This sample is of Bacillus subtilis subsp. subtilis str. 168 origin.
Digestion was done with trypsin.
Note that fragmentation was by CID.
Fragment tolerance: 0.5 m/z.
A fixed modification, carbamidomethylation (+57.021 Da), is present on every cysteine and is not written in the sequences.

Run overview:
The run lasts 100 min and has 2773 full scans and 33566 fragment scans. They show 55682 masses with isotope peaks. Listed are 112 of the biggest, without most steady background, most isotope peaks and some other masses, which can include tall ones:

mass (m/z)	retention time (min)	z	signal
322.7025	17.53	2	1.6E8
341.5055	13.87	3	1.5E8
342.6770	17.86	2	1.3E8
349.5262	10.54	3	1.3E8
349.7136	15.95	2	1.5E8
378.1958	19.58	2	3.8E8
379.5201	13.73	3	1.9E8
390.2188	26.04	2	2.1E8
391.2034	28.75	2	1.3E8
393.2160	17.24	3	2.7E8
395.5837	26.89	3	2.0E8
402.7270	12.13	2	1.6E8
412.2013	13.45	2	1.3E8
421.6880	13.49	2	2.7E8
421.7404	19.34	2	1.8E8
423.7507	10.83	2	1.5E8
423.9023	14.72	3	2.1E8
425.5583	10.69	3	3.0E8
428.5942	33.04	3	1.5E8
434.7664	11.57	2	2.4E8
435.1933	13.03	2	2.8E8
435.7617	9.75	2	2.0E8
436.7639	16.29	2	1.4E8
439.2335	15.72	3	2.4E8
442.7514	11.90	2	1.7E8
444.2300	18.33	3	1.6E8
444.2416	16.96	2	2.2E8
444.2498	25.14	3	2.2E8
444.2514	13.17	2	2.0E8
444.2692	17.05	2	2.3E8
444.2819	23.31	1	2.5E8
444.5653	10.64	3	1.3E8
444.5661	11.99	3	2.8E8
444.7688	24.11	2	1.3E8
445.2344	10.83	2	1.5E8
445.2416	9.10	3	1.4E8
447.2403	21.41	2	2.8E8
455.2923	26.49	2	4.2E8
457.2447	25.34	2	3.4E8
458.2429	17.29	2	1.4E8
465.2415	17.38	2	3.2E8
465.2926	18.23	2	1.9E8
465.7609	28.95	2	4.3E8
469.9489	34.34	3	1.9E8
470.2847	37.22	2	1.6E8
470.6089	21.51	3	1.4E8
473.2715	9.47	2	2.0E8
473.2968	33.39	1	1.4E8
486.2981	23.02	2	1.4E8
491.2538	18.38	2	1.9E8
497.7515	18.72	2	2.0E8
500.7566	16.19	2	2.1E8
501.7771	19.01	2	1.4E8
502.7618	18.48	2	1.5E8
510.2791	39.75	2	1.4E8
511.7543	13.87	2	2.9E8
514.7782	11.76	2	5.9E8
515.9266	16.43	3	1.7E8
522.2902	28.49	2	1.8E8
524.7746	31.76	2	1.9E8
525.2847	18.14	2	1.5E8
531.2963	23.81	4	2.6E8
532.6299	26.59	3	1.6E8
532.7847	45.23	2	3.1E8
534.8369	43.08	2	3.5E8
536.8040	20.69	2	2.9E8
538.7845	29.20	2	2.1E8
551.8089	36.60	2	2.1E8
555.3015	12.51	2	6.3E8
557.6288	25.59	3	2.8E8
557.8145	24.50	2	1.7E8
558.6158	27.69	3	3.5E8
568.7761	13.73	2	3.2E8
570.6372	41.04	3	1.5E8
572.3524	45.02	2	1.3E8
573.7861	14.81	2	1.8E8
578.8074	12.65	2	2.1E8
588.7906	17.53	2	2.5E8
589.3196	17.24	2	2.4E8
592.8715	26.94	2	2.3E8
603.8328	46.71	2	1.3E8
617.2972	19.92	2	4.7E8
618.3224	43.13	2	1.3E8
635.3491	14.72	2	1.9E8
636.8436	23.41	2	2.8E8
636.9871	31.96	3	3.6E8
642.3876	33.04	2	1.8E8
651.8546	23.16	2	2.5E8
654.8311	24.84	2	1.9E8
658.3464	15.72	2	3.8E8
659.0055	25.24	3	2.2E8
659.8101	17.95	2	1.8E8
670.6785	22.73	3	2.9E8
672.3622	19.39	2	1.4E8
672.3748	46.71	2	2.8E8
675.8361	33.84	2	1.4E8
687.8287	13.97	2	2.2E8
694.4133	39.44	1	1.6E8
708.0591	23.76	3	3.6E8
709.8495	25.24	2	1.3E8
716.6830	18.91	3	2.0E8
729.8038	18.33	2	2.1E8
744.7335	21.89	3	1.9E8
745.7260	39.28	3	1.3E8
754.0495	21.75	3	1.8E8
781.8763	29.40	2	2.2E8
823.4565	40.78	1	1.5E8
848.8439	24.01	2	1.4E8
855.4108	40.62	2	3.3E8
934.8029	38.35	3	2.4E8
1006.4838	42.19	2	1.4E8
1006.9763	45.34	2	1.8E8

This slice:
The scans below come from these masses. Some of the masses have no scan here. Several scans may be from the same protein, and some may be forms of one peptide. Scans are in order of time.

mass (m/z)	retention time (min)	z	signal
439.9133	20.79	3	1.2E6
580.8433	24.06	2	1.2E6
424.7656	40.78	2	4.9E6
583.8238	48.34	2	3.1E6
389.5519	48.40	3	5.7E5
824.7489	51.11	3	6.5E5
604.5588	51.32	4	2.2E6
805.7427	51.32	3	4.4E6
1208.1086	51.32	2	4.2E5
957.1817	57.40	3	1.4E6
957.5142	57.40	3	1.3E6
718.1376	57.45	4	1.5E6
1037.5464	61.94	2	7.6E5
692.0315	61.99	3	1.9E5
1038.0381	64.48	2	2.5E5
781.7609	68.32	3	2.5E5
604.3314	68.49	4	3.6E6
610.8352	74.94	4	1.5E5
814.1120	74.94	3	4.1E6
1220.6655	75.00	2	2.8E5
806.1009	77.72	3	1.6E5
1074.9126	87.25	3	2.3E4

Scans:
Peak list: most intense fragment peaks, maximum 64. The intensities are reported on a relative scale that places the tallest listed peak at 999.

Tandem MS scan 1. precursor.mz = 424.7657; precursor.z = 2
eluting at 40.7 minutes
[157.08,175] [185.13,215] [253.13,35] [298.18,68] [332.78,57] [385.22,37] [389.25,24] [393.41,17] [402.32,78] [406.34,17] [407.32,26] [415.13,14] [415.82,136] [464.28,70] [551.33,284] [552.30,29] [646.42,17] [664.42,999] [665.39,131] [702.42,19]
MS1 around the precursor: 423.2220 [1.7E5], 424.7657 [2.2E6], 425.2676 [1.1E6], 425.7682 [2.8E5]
Likeliest peptide: ALLSGFLK (very strong)
Source protein: D-3-phosphoglycerate dehydrogenase (serA, P35136)
Interpreted peaks: 664.42 = y6, 551.33 = y5, 185.13 = b2, 157.08 = a2, 415.82 = precursor-H2O 2+, 665.39 = y6 M+1, 464.28 = y4, 298.18 = b3, 332.78 = y6 2+, 385.22 = b4, 552.30 = y5 M+1, 407.32 = y3, 702.42 = b7, 646.42 = y6-H2O

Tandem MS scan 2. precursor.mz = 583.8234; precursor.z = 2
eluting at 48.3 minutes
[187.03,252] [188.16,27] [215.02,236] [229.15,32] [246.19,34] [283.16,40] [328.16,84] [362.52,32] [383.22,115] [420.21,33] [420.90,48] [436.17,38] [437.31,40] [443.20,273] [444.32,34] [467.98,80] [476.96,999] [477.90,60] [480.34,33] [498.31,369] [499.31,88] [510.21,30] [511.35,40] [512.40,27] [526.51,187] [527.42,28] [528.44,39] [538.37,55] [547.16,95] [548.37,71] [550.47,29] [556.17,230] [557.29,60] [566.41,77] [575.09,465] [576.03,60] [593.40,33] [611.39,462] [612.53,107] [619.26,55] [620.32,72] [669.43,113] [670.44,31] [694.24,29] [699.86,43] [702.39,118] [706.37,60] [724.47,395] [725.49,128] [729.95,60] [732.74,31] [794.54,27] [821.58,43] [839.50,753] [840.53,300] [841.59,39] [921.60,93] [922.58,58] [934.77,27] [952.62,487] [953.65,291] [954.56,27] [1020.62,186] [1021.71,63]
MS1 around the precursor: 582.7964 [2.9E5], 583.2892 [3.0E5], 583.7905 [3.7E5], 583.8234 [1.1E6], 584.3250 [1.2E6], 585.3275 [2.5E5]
Likeliest peptide: DVLDLIDHVK (very strong)
Source protein: UDP-N-acetylenolpyruvoylglucosamine reductase (murB, P18579)
Interpreted peaks: 476.96 = y8 2+, 839.50 = y7, 952.62 = y8, 575.09 = precursor-H2O 2+, 611.39 = y5, 724.47 = y6, 498.31 = y4, 840.53 = y7 M+1, 953.65 = y8 M+1, 443.20 = b4, 187.03 = a2, 215.02 = b2, 526.51 = y9 2+, 1020.62 = b9, 725.49 = y6 M+1, 383.22 = y3, 669.43 = b6, 612.53 = y5 M+1, 921.60 = b8, 499.31 = y4 M+1, 328.16 = b3, 467.98 = y8-H2O 2+, 1021.71 = b9 M+1, 706.37 = y6-H2O, 922.58 = b8 M+1, 538.37 = b5-H2O, 821.58 = y7-H2O, 444.32 = b4 M+1, 246.19 = y2, 480.34 = y4-H2O, 593.40 = y5-H2O, 229.15 = y2-NH3, 670.44 = b6 M+1

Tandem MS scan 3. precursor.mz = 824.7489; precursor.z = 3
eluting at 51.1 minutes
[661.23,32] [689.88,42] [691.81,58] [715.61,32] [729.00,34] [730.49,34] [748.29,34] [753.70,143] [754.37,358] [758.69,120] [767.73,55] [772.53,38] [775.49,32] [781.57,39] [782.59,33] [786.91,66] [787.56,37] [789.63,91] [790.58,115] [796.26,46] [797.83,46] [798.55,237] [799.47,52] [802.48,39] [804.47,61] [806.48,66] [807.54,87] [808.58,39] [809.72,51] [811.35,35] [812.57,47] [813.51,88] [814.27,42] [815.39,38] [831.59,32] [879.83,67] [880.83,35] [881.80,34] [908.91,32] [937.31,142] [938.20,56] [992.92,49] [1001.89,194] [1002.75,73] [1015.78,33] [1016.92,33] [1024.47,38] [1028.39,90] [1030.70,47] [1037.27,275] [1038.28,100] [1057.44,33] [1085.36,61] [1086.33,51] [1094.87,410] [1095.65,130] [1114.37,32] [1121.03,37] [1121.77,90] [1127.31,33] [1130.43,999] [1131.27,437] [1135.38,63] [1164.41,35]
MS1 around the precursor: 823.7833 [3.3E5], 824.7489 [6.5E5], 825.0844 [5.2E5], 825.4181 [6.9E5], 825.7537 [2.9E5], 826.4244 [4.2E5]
Likeliest peptide: no reliable match

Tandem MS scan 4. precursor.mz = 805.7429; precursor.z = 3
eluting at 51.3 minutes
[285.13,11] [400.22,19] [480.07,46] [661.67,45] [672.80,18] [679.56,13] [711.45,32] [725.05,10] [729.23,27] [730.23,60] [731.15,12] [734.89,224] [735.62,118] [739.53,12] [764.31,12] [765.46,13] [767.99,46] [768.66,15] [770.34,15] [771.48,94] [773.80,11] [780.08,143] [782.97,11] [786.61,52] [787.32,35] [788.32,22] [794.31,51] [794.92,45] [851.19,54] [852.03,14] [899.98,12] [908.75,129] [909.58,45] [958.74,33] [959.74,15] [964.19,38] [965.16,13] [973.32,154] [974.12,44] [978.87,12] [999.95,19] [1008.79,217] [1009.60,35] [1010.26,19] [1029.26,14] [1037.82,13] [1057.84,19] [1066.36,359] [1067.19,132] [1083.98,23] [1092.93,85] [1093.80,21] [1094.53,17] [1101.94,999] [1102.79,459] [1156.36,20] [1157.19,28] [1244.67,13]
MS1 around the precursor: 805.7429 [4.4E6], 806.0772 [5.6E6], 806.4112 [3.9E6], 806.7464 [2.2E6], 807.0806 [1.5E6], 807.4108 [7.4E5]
Likeliest peptide: NVADAEDELHTFDALLVRSATK (very strong)
Source protein: D-3-phosphoglycerate dehydrogenase (serA, P35136)
Interpreted peaks: 1101.94 = y20 2+, 1066.36 = y19 2+, 734.89 = y20 3+, 1008.79 = y18 2+, 973.32 = y17 2+, 908.75 = y16 2+, 1092.93 = y20-H2O 2+ or y20-NH3 2+, 730.23 = y13 2+, 851.19 = y15 2+, 786.61 = y14 2+, 480.07 = y9 2+, 767.99 = y21 3+, 964.19 = y17-H2O 2+, 958.74 = y9, 959.74 = y9 M+1

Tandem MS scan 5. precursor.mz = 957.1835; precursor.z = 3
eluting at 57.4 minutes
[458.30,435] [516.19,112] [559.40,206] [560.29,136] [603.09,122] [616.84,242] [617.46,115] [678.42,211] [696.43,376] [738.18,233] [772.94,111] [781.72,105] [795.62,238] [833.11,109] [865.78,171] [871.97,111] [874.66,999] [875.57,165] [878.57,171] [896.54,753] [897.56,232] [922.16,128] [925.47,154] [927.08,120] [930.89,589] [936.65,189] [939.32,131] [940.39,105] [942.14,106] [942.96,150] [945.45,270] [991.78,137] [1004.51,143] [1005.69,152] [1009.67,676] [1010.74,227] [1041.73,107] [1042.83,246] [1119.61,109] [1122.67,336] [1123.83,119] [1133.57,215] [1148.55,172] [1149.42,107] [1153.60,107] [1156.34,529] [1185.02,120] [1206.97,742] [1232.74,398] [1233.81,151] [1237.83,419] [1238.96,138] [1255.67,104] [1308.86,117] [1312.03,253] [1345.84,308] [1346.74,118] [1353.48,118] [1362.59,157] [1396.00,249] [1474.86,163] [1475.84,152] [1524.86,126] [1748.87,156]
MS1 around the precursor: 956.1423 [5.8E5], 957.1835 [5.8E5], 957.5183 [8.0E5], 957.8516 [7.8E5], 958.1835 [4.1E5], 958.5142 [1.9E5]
Likeliest peptide: IGVNSRTFEEVLESADIITVHTPLTK (very strong)
Source protein: D-3-phosphoglycerate dehydrogenase (serA, P35136)
Interpreted peaks: 874.66 = b16 2+, 896.54 = y8, 1206.97 = b22 2+, 1009.67 = y9, 930.89 = b17 2+, 1156.34 = b21 2+, 458.30 = y4, 1237.83 = y11, 1232.74 = b11, 696.43 = y6, 1122.67 = y10, 1345.84 = b12, 1312.03 = b24 2+, 1396.00 = y13, 616.84 = b11 2+ or y17-H2O 3+, 795.62 = y7, 738.18 = b13 2+, 897.56 = y8 M+1, 1010.74 = y9 M+1, 1133.57 = b10, 678.42 = y6-H2O, 559.40 = y5, 878.57 = y8-H2O, 1474.86 = b13, 1362.59 = b25 2+, 1475.84 = b13 M+1, 1233.81 = b11 M+1, 1004.51 = b9, 1238.96 = y11 M+1, 922.16 = b17-H2O 2+, 1524.86 = y14, 1123.83 = y10 M+1, 1346.74 = b12 M+1, 1353.48 = b25-H2O 2+, 1308.86 = y12, 781.72 = b14 2+

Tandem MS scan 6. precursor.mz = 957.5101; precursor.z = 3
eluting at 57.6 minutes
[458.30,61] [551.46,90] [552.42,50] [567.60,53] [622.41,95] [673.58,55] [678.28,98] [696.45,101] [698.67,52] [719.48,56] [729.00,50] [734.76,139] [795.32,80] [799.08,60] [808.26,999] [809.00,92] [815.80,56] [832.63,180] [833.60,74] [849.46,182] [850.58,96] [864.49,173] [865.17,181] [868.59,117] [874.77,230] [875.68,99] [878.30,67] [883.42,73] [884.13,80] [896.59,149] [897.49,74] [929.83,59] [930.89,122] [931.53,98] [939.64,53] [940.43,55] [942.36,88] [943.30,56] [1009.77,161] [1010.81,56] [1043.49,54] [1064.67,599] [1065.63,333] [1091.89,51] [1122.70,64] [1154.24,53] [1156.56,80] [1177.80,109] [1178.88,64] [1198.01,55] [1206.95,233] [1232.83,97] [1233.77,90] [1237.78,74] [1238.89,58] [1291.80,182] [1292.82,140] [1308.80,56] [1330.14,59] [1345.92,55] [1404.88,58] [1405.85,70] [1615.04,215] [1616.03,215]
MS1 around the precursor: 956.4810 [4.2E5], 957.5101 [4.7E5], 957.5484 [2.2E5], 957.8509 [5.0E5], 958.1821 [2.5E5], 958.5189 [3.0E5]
Against scan 5, this peptide measures about 0.98 Da heavier. The peaks in common include that scan's b22 2+, y4, y6, y8, y9, y10, y11 and y12.
Likeliest peptide: IGVN(deam)SRTFEEVLESADIITVHTPLTK (strong)
Source protein: D-3-phosphoglycerate dehydrogenase (serA, P35136)
Interpreted peaks: 808.26 = b15-H2O 2+, 1206.95 = b22 2+, 1291.80 = y12-NH3, 1009.77 = y9, 896.59 = y8, 1292.82 = y12-NH3 M+1, 696.45 = y6, 931.53 = b17 2+, 1156.56 = b21 2+, 1237.78 = y11, 897.49 = y8 M+1, 1122.70 = y10, 458.30 = y4, 1238.89 = y11 M+1, 1010.81 = y9 M+1, 1308.80 = y12, 698.67 = y13 2+

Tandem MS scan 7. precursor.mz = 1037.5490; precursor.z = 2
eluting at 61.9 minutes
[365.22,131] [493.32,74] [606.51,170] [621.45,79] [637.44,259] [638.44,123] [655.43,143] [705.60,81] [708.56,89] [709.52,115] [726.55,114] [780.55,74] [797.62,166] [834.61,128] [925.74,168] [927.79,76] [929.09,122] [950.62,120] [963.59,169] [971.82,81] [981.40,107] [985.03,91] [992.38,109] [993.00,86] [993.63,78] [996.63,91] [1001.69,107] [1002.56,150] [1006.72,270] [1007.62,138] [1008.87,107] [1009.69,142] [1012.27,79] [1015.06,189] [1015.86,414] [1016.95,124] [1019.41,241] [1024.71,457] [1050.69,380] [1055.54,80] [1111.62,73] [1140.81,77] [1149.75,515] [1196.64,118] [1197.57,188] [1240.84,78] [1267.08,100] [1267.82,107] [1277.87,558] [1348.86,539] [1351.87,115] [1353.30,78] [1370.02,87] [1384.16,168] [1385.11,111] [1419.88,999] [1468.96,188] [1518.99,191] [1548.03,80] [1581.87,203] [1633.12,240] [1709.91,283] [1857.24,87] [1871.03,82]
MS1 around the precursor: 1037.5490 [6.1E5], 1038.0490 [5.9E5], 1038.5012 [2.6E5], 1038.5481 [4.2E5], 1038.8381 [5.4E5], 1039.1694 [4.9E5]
Likeliest peptide: EAQLNVAAQVSEEVLQFAK (very strong)
Source protein: D-3-phosphoglycerate dehydrogenase (serA, P35136)
Interpreted peaks: 1419.88 = y13, 1277.87 = y11, 1348.86 = y12, 1149.75 = y10, 1024.71 = b10, 1050.69 = y9, 1709.91 = b16, 1006.72 = b10-H2O, 637.44 = b6-H2O, 1633.12 = y15, 1581.87 = b15, 1518.99 = y14, 1468.96 = b14, 606.51 = y5, 963.59 = y8, 925.74 = b9, 797.62 = b8, 655.43 = b6, 365.22 = y3, 834.61 = y7, 709.52 = b7-NH3, 1351.87 = b13-H2O, 726.55 = b7, 708.56 = b7-H2O, 1370.02 = b13, 1857.24 = b17 or y17-NH3, 705.60 = y6, 1240.84 = b12, 780.55 = b8-NH3, 493.32 = y4, 1111.62 = b11

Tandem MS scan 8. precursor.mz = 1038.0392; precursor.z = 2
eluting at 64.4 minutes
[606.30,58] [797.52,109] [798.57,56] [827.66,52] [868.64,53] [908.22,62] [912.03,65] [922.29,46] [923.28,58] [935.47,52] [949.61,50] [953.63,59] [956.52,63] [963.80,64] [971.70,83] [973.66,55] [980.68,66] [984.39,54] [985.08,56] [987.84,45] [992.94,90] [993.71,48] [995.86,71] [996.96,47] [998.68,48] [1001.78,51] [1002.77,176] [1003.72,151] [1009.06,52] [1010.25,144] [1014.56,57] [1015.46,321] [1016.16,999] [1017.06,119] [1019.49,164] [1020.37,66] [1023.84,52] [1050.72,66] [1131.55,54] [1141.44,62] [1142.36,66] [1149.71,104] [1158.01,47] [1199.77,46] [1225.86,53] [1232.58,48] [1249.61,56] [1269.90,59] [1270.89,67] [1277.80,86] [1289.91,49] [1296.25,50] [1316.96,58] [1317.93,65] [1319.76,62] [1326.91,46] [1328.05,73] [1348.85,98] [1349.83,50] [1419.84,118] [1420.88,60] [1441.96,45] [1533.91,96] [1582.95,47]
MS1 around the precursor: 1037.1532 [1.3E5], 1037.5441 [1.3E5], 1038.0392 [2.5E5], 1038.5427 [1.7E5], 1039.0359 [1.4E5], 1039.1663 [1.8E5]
Likeliest peptide: EAQLN(deam)VAAQVSEEVLQFAK (very weak); alternatively EAQ(deam)LNVAAQVSEEVLQFAK (very weak); alternatively EAQLNVAAQ(deam)VSEEVLQFAK (very weak)
These differ only in where the modification sits.
Source protein: D-3-phosphoglycerate dehydrogenase (serA, P35136), if the peptide is right
Interpreted peaks (top candidate): 1419.84 = y13, 1149.71 = y10, 1348.85 = y12, 1277.80 = y11, 1050.72 = y9, 1420.88 = y13 M+1, 973.66 = y18 2+, 1349.83 = y12 M+1, 1582.95 = b15

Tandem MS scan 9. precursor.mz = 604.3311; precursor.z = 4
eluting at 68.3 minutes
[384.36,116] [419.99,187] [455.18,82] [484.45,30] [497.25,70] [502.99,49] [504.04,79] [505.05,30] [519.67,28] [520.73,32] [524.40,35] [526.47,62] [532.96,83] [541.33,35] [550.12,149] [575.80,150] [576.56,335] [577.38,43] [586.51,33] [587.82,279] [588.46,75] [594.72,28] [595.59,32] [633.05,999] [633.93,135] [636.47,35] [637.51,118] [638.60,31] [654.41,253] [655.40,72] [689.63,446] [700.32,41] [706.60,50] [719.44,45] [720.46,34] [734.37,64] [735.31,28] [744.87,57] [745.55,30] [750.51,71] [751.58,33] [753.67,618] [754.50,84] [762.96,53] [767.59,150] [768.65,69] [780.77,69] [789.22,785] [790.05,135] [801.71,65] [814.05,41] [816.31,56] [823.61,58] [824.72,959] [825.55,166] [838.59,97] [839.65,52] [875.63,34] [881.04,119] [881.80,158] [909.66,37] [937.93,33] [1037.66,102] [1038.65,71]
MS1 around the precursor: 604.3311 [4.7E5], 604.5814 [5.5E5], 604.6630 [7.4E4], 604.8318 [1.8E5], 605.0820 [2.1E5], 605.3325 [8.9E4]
Likeliest peptide: AGAVNAGLLAAQILSAFDEDLARK (very strong)
Source protein: N5-carboxyaminoimidazole ribonucleotide mutase (purE, P12044)
Interpreted peaks: 824.72 = y15 2+, 789.22 = y14 2+, 753.67 = y13 2+, 689.63 = y12 2+, 587.82 = y16 3+, 654.41 = b8, 419.99 = b10 2+, 575.80 = b13 2+, 767.59 = b9, 550.12 = y15 3+, 881.04 = y16 2+, 637.51 = b8-NH3, 1037.66 = b12, 838.59 = b10, 532.96 = y9 2+, 655.40 = b8 M+1, 1038.65 = b12 M+1, 750.51 = b9-NH3, 768.65 = b9 M+1, 839.65 = b10 M+1, 909.66 = b11, 541.33 = b7, 636.47 = b8-H2O, 751.58 = b9-NH3 M+1, 638.60 = b8-NH3 M+1, 484.45 = b6

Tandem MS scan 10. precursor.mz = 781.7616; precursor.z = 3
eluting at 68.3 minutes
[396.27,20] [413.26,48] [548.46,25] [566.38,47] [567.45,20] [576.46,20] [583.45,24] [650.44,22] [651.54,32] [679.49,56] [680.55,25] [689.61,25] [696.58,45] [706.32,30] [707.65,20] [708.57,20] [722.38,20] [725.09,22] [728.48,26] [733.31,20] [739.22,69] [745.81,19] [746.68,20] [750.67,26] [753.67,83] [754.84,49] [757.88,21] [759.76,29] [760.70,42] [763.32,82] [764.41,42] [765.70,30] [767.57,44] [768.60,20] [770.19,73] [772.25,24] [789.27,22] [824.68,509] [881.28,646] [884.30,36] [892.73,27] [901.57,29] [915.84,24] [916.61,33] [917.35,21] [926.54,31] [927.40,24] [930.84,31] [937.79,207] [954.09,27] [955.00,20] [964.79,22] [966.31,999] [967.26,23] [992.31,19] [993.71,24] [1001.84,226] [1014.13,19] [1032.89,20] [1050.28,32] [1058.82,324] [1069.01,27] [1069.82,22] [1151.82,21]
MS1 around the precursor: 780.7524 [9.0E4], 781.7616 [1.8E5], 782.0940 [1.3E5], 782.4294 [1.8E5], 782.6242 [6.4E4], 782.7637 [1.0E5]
Against scan 9, this peptide measures about 71.03 Da lighter. Recurring here: that scan's y12 2+, y13 2+, y15 2+ and y16 2+. Shifted by that mass: scan 9's b6 to 413.26 (b5 here), b8 to 583.45 (b7 here), b9 to 696.58 (b8 here), b10 to 767.57 (b9 here).
Likeliest peptide: GAVNAGLLAAQILSAFDEDLARK (very strong)
Source protein: N5-carboxyaminoimidazole ribonucleotide mutase (purE, P12044)
Interpreted peaks: 966.31 = y18 2+, 881.28 = y16 2+, 824.68 = y15 2+, 1058.82 = y20 2+, 1001.84 = y19 2+, 937.79 = y17 2+, 753.67 = y13 2+, 679.49 = b8-NH3, 413.26 = b5, 566.38 = b7-NH3, 696.58 = b8, 767.57 = b9, 689.61 = y12 2+, 680.55 = b8-NH3 M+1, 583.45 = b7, 993.71 = y8, 567.45 = b7-NH3 M+1, 768.60 = b9 M+1, 396.27 = b5-NH3

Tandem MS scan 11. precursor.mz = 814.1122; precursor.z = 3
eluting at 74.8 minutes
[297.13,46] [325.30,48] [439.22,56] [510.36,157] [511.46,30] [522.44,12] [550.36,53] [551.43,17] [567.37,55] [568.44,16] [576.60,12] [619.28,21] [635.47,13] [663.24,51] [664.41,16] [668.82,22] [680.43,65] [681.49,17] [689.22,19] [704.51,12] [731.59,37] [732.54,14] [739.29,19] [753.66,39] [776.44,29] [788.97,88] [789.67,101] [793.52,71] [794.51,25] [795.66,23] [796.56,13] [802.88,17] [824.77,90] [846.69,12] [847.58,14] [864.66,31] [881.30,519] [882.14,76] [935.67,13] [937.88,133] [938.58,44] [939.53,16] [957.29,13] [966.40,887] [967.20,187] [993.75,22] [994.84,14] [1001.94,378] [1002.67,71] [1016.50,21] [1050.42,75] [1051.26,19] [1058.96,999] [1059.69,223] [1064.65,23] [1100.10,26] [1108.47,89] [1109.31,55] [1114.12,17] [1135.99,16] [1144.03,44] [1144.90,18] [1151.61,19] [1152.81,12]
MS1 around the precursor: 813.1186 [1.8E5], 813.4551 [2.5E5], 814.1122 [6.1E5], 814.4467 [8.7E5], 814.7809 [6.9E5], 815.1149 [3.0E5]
Against scan 9, this peptide measures about 26.02 Da heavier. The peaks in common include that scan's y13 2+, y15 2+ and y16 2+. Shifted by that mass: that scan's b6 to 510.36, b7 to 567.37, b9 to 793.52, b10 to 864.66.
Likeliest peptide: (+26)-AGAVNAGLLAAQILSAFDEDLARK (strong)
Source protein: N5-carboxyaminoimidazole ribonucleotide mutase (purE, P12044)
Interpreted peaks: 1058.96 = y20 2+, 966.40 = y18 2+, 881.30 = y16 2+, 1001.94 = y19 2+, 510.36 = b6, 937.88 = y17 2+, 824.77 = y15 2+, 1108.47 = y21 2+, 788.97 = y14 2+ or b17-H2O 2+, 793.52 = b9, 439.22 = b5, 567.37 = b7, 325.30 = b4, 753.66 = y13 2+, 731.59 = y6, 864.66 = b10, 511.46 = b6 M+1, 776.44 = b9-NH3, 794.51 = b9 M+1, 1064.65 = y9, 568.44 = b7 M+1, 732.54 = y6 M+1

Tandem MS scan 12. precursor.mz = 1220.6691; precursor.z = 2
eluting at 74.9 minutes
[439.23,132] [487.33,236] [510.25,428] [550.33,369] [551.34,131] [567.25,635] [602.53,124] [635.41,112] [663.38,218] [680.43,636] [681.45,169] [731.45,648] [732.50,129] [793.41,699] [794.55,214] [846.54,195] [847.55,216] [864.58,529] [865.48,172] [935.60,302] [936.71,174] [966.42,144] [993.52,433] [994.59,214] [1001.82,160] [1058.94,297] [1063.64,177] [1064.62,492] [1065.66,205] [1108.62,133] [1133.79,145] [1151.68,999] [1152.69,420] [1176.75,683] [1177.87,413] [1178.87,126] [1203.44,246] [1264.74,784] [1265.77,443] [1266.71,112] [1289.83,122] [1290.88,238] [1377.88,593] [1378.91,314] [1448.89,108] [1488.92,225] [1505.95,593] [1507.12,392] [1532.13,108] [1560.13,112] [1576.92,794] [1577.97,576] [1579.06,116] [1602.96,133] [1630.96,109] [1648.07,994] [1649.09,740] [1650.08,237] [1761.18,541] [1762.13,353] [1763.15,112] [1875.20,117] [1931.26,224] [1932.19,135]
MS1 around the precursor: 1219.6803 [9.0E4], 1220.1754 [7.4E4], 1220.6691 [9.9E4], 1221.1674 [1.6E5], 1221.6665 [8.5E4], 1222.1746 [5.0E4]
Same neutral mass as scan 11, in a different charge state and at about the same time. Shared peaks include scan 11's b7, b9, b10, y6, y9, y18 2+, y19 2+ and y20 2+.
Likeliest peptide: (+26)-AGAVNAGLLAAQILSAFDEDLARK (strong)
Source protein: N5-carboxyaminoimidazole ribonucleotide mutase (purE, P12044)
Interpreted peaks: 1151.68 = y10, 1648.07 = y15, 1576.92 = y14, 1264.74 = y11, 1649.09 = y15 M+1, 793.41 = b9, 1176.75 = b13, 731.45 = y6, 680.43 = b8, 567.25 = b7, 1377.88 = y12, 1505.95 = y13, 1577.97 = y14 M+1, 1761.18 = y16, 864.58 = b10, 1064.62 = y9, 1265.77 = y11 M+1, 993.52 = y8, 510.25 = b6, 1152.69 = y10 M+1, 1177.87 = b13 M+1, 1507.12 = y13 M+1, 550.33 = b7-NH3, 1762.13 = y16 M+1, 1378.91 = y12 M+1, 935.60 = b11, 1058.94 = y20 2+, 487.33 = y4, 1488.92 = y13-NH3, 1931.26 = y18, 663.38 = b8-NH3, 847.55 = b10-NH3, 794.55 = b9 M+1, 994.59 = y8 M+1, 1065.66 = y9 M+1, 846.54 = y7 or b10-H2O, 1063.64 = b12, 936.71 = b11 M+1, 865.48 = b10 M+1, 681.45 = b8 M+1, 1001.82 = y19 2+, 966.42 = y18 2+, 1932.19 = y18 M+1, 439.23 = b5, 551.34 = b7-NH3 M+1, 732.50 = y6 M+1, 602.53 = y5, 1289.83 = b14, 1630.96 = y15-NH3

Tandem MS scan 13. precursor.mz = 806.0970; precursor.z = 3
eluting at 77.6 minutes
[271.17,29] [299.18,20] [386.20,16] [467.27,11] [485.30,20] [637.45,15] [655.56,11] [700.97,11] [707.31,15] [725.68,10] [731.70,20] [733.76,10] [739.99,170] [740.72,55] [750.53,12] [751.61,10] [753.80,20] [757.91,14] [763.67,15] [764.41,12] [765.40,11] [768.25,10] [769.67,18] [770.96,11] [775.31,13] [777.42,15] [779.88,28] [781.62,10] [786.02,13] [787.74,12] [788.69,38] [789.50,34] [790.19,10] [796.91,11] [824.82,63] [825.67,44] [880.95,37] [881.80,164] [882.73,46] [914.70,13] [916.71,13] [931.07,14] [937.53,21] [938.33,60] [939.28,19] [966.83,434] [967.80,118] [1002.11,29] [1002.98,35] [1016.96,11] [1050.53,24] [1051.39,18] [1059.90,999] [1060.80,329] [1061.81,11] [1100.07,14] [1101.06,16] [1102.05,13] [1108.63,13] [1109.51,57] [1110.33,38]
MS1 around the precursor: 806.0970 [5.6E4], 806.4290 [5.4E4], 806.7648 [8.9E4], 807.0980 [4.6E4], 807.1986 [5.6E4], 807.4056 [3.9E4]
Compared with scan 11, this peptide measures about 24.05 Da lighter. The peaks in common include that scan's y13 2+, y15 2+, y16 2+, y17 2+, y18 2+ and y19 2+.
Likeliest peptide: AGAVN(deam)AGLLAAQ(deam)ILSAFDEDLARK (strong)
Source protein: N5-carboxyaminoimidazole ribonucleotide mutase (purE, P12044)
Interpreted peaks: 1059.90 = y20 2+, 966.83 = y18 2+, 739.99 = y21 3+, 881.80 = y16 2+, 824.82 = y15 2+, 938.33 = y17 2+, 1002.11 = y19 2+, 271.17 = a4, 1050.53 = y20-H2O 2+, 753.80 = y13 2+, 299.18 = b4

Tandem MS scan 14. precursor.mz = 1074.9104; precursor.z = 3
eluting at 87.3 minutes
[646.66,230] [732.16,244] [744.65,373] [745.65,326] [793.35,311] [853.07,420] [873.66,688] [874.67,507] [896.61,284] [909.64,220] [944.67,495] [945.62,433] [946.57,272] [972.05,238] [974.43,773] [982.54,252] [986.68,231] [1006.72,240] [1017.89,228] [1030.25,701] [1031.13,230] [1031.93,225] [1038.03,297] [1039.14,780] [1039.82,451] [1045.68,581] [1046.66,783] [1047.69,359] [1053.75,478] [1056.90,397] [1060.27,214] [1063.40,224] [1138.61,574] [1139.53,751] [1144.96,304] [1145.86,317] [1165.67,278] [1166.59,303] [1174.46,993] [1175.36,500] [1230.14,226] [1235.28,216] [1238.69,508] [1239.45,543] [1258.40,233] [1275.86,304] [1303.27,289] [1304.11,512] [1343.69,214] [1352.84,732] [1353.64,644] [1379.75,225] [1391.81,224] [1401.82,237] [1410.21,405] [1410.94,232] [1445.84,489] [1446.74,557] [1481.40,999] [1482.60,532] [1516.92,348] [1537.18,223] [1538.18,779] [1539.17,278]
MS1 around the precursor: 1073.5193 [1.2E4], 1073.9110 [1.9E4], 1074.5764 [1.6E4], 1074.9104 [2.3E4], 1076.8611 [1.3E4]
Likeliest peptide: unidentified

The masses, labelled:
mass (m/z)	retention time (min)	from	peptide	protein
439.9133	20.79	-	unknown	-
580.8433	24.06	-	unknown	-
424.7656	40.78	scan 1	ALLSGFLK	serA
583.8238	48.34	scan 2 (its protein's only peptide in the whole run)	DVLDLIDHVK	murB (rests on one peptide)
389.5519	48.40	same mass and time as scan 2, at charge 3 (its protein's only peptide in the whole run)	DVLDLIDHVK	murB (rests on one peptide)
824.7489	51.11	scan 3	unknown	-
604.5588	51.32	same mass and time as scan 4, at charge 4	NVADAEDELHTFDALLVRSATK	serA
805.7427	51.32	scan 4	NVADAEDELHTFDALLVRSATK	serA
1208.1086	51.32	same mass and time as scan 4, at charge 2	NVADAEDELHTFDALLVRSATK	serA
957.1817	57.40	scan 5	IGVNSRTFEEVLESADIITVHTPLTK	serA
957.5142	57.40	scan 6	IGVN(deam)SRTFEEVLESADIITVHTPLTK	serA
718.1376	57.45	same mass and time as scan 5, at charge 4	IGVNSRTFEEVLESADIITVHTPLTK	serA
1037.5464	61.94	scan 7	EAQLNVAAQVSEEVLQFAK	serA
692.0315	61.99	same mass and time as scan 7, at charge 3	EAQLNVAAQVSEEVLQFAK	serA
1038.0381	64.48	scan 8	EAQLN(deam)VAAQVSEEVLQFAK (only a guess)	serA, if the peptide is right
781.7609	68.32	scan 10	GAVNAGLLAAQILSAFDEDLARK	purE
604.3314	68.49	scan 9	AGAVNAGLLAAQILSAFDEDLARK	purE
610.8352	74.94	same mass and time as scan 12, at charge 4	(+26)-AGAVNAGLLAAQILSAFDEDLARK	purE
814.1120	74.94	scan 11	(+26)-AGAVNAGLLAAQILSAFDEDLARK	purE
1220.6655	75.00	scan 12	(+26)-AGAVNAGLLAAQILSAFDEDLARK	purE
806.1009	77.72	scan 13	AGAVN(deam)AGLLAAQ(deam)ILSAFDEDLARK	purE
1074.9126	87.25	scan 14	unknown	-

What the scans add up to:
- Scans 1, 4, 5, 6 and 7: 4 peptides of D-3-phosphoglycerate dehydrogenase (serA, P35136). These scans cover residues 30-51, 179-204, 283-301 and 366-373 of its 525 residues. Scan 8 may belong here too.
- Scans 9, 10, 11, 12 and 13: 2 peptides of N5-carboxyaminoimidazole ribonucleotide mutase (purE, P12044). These scans cover residues 119-142 of its 162 residues.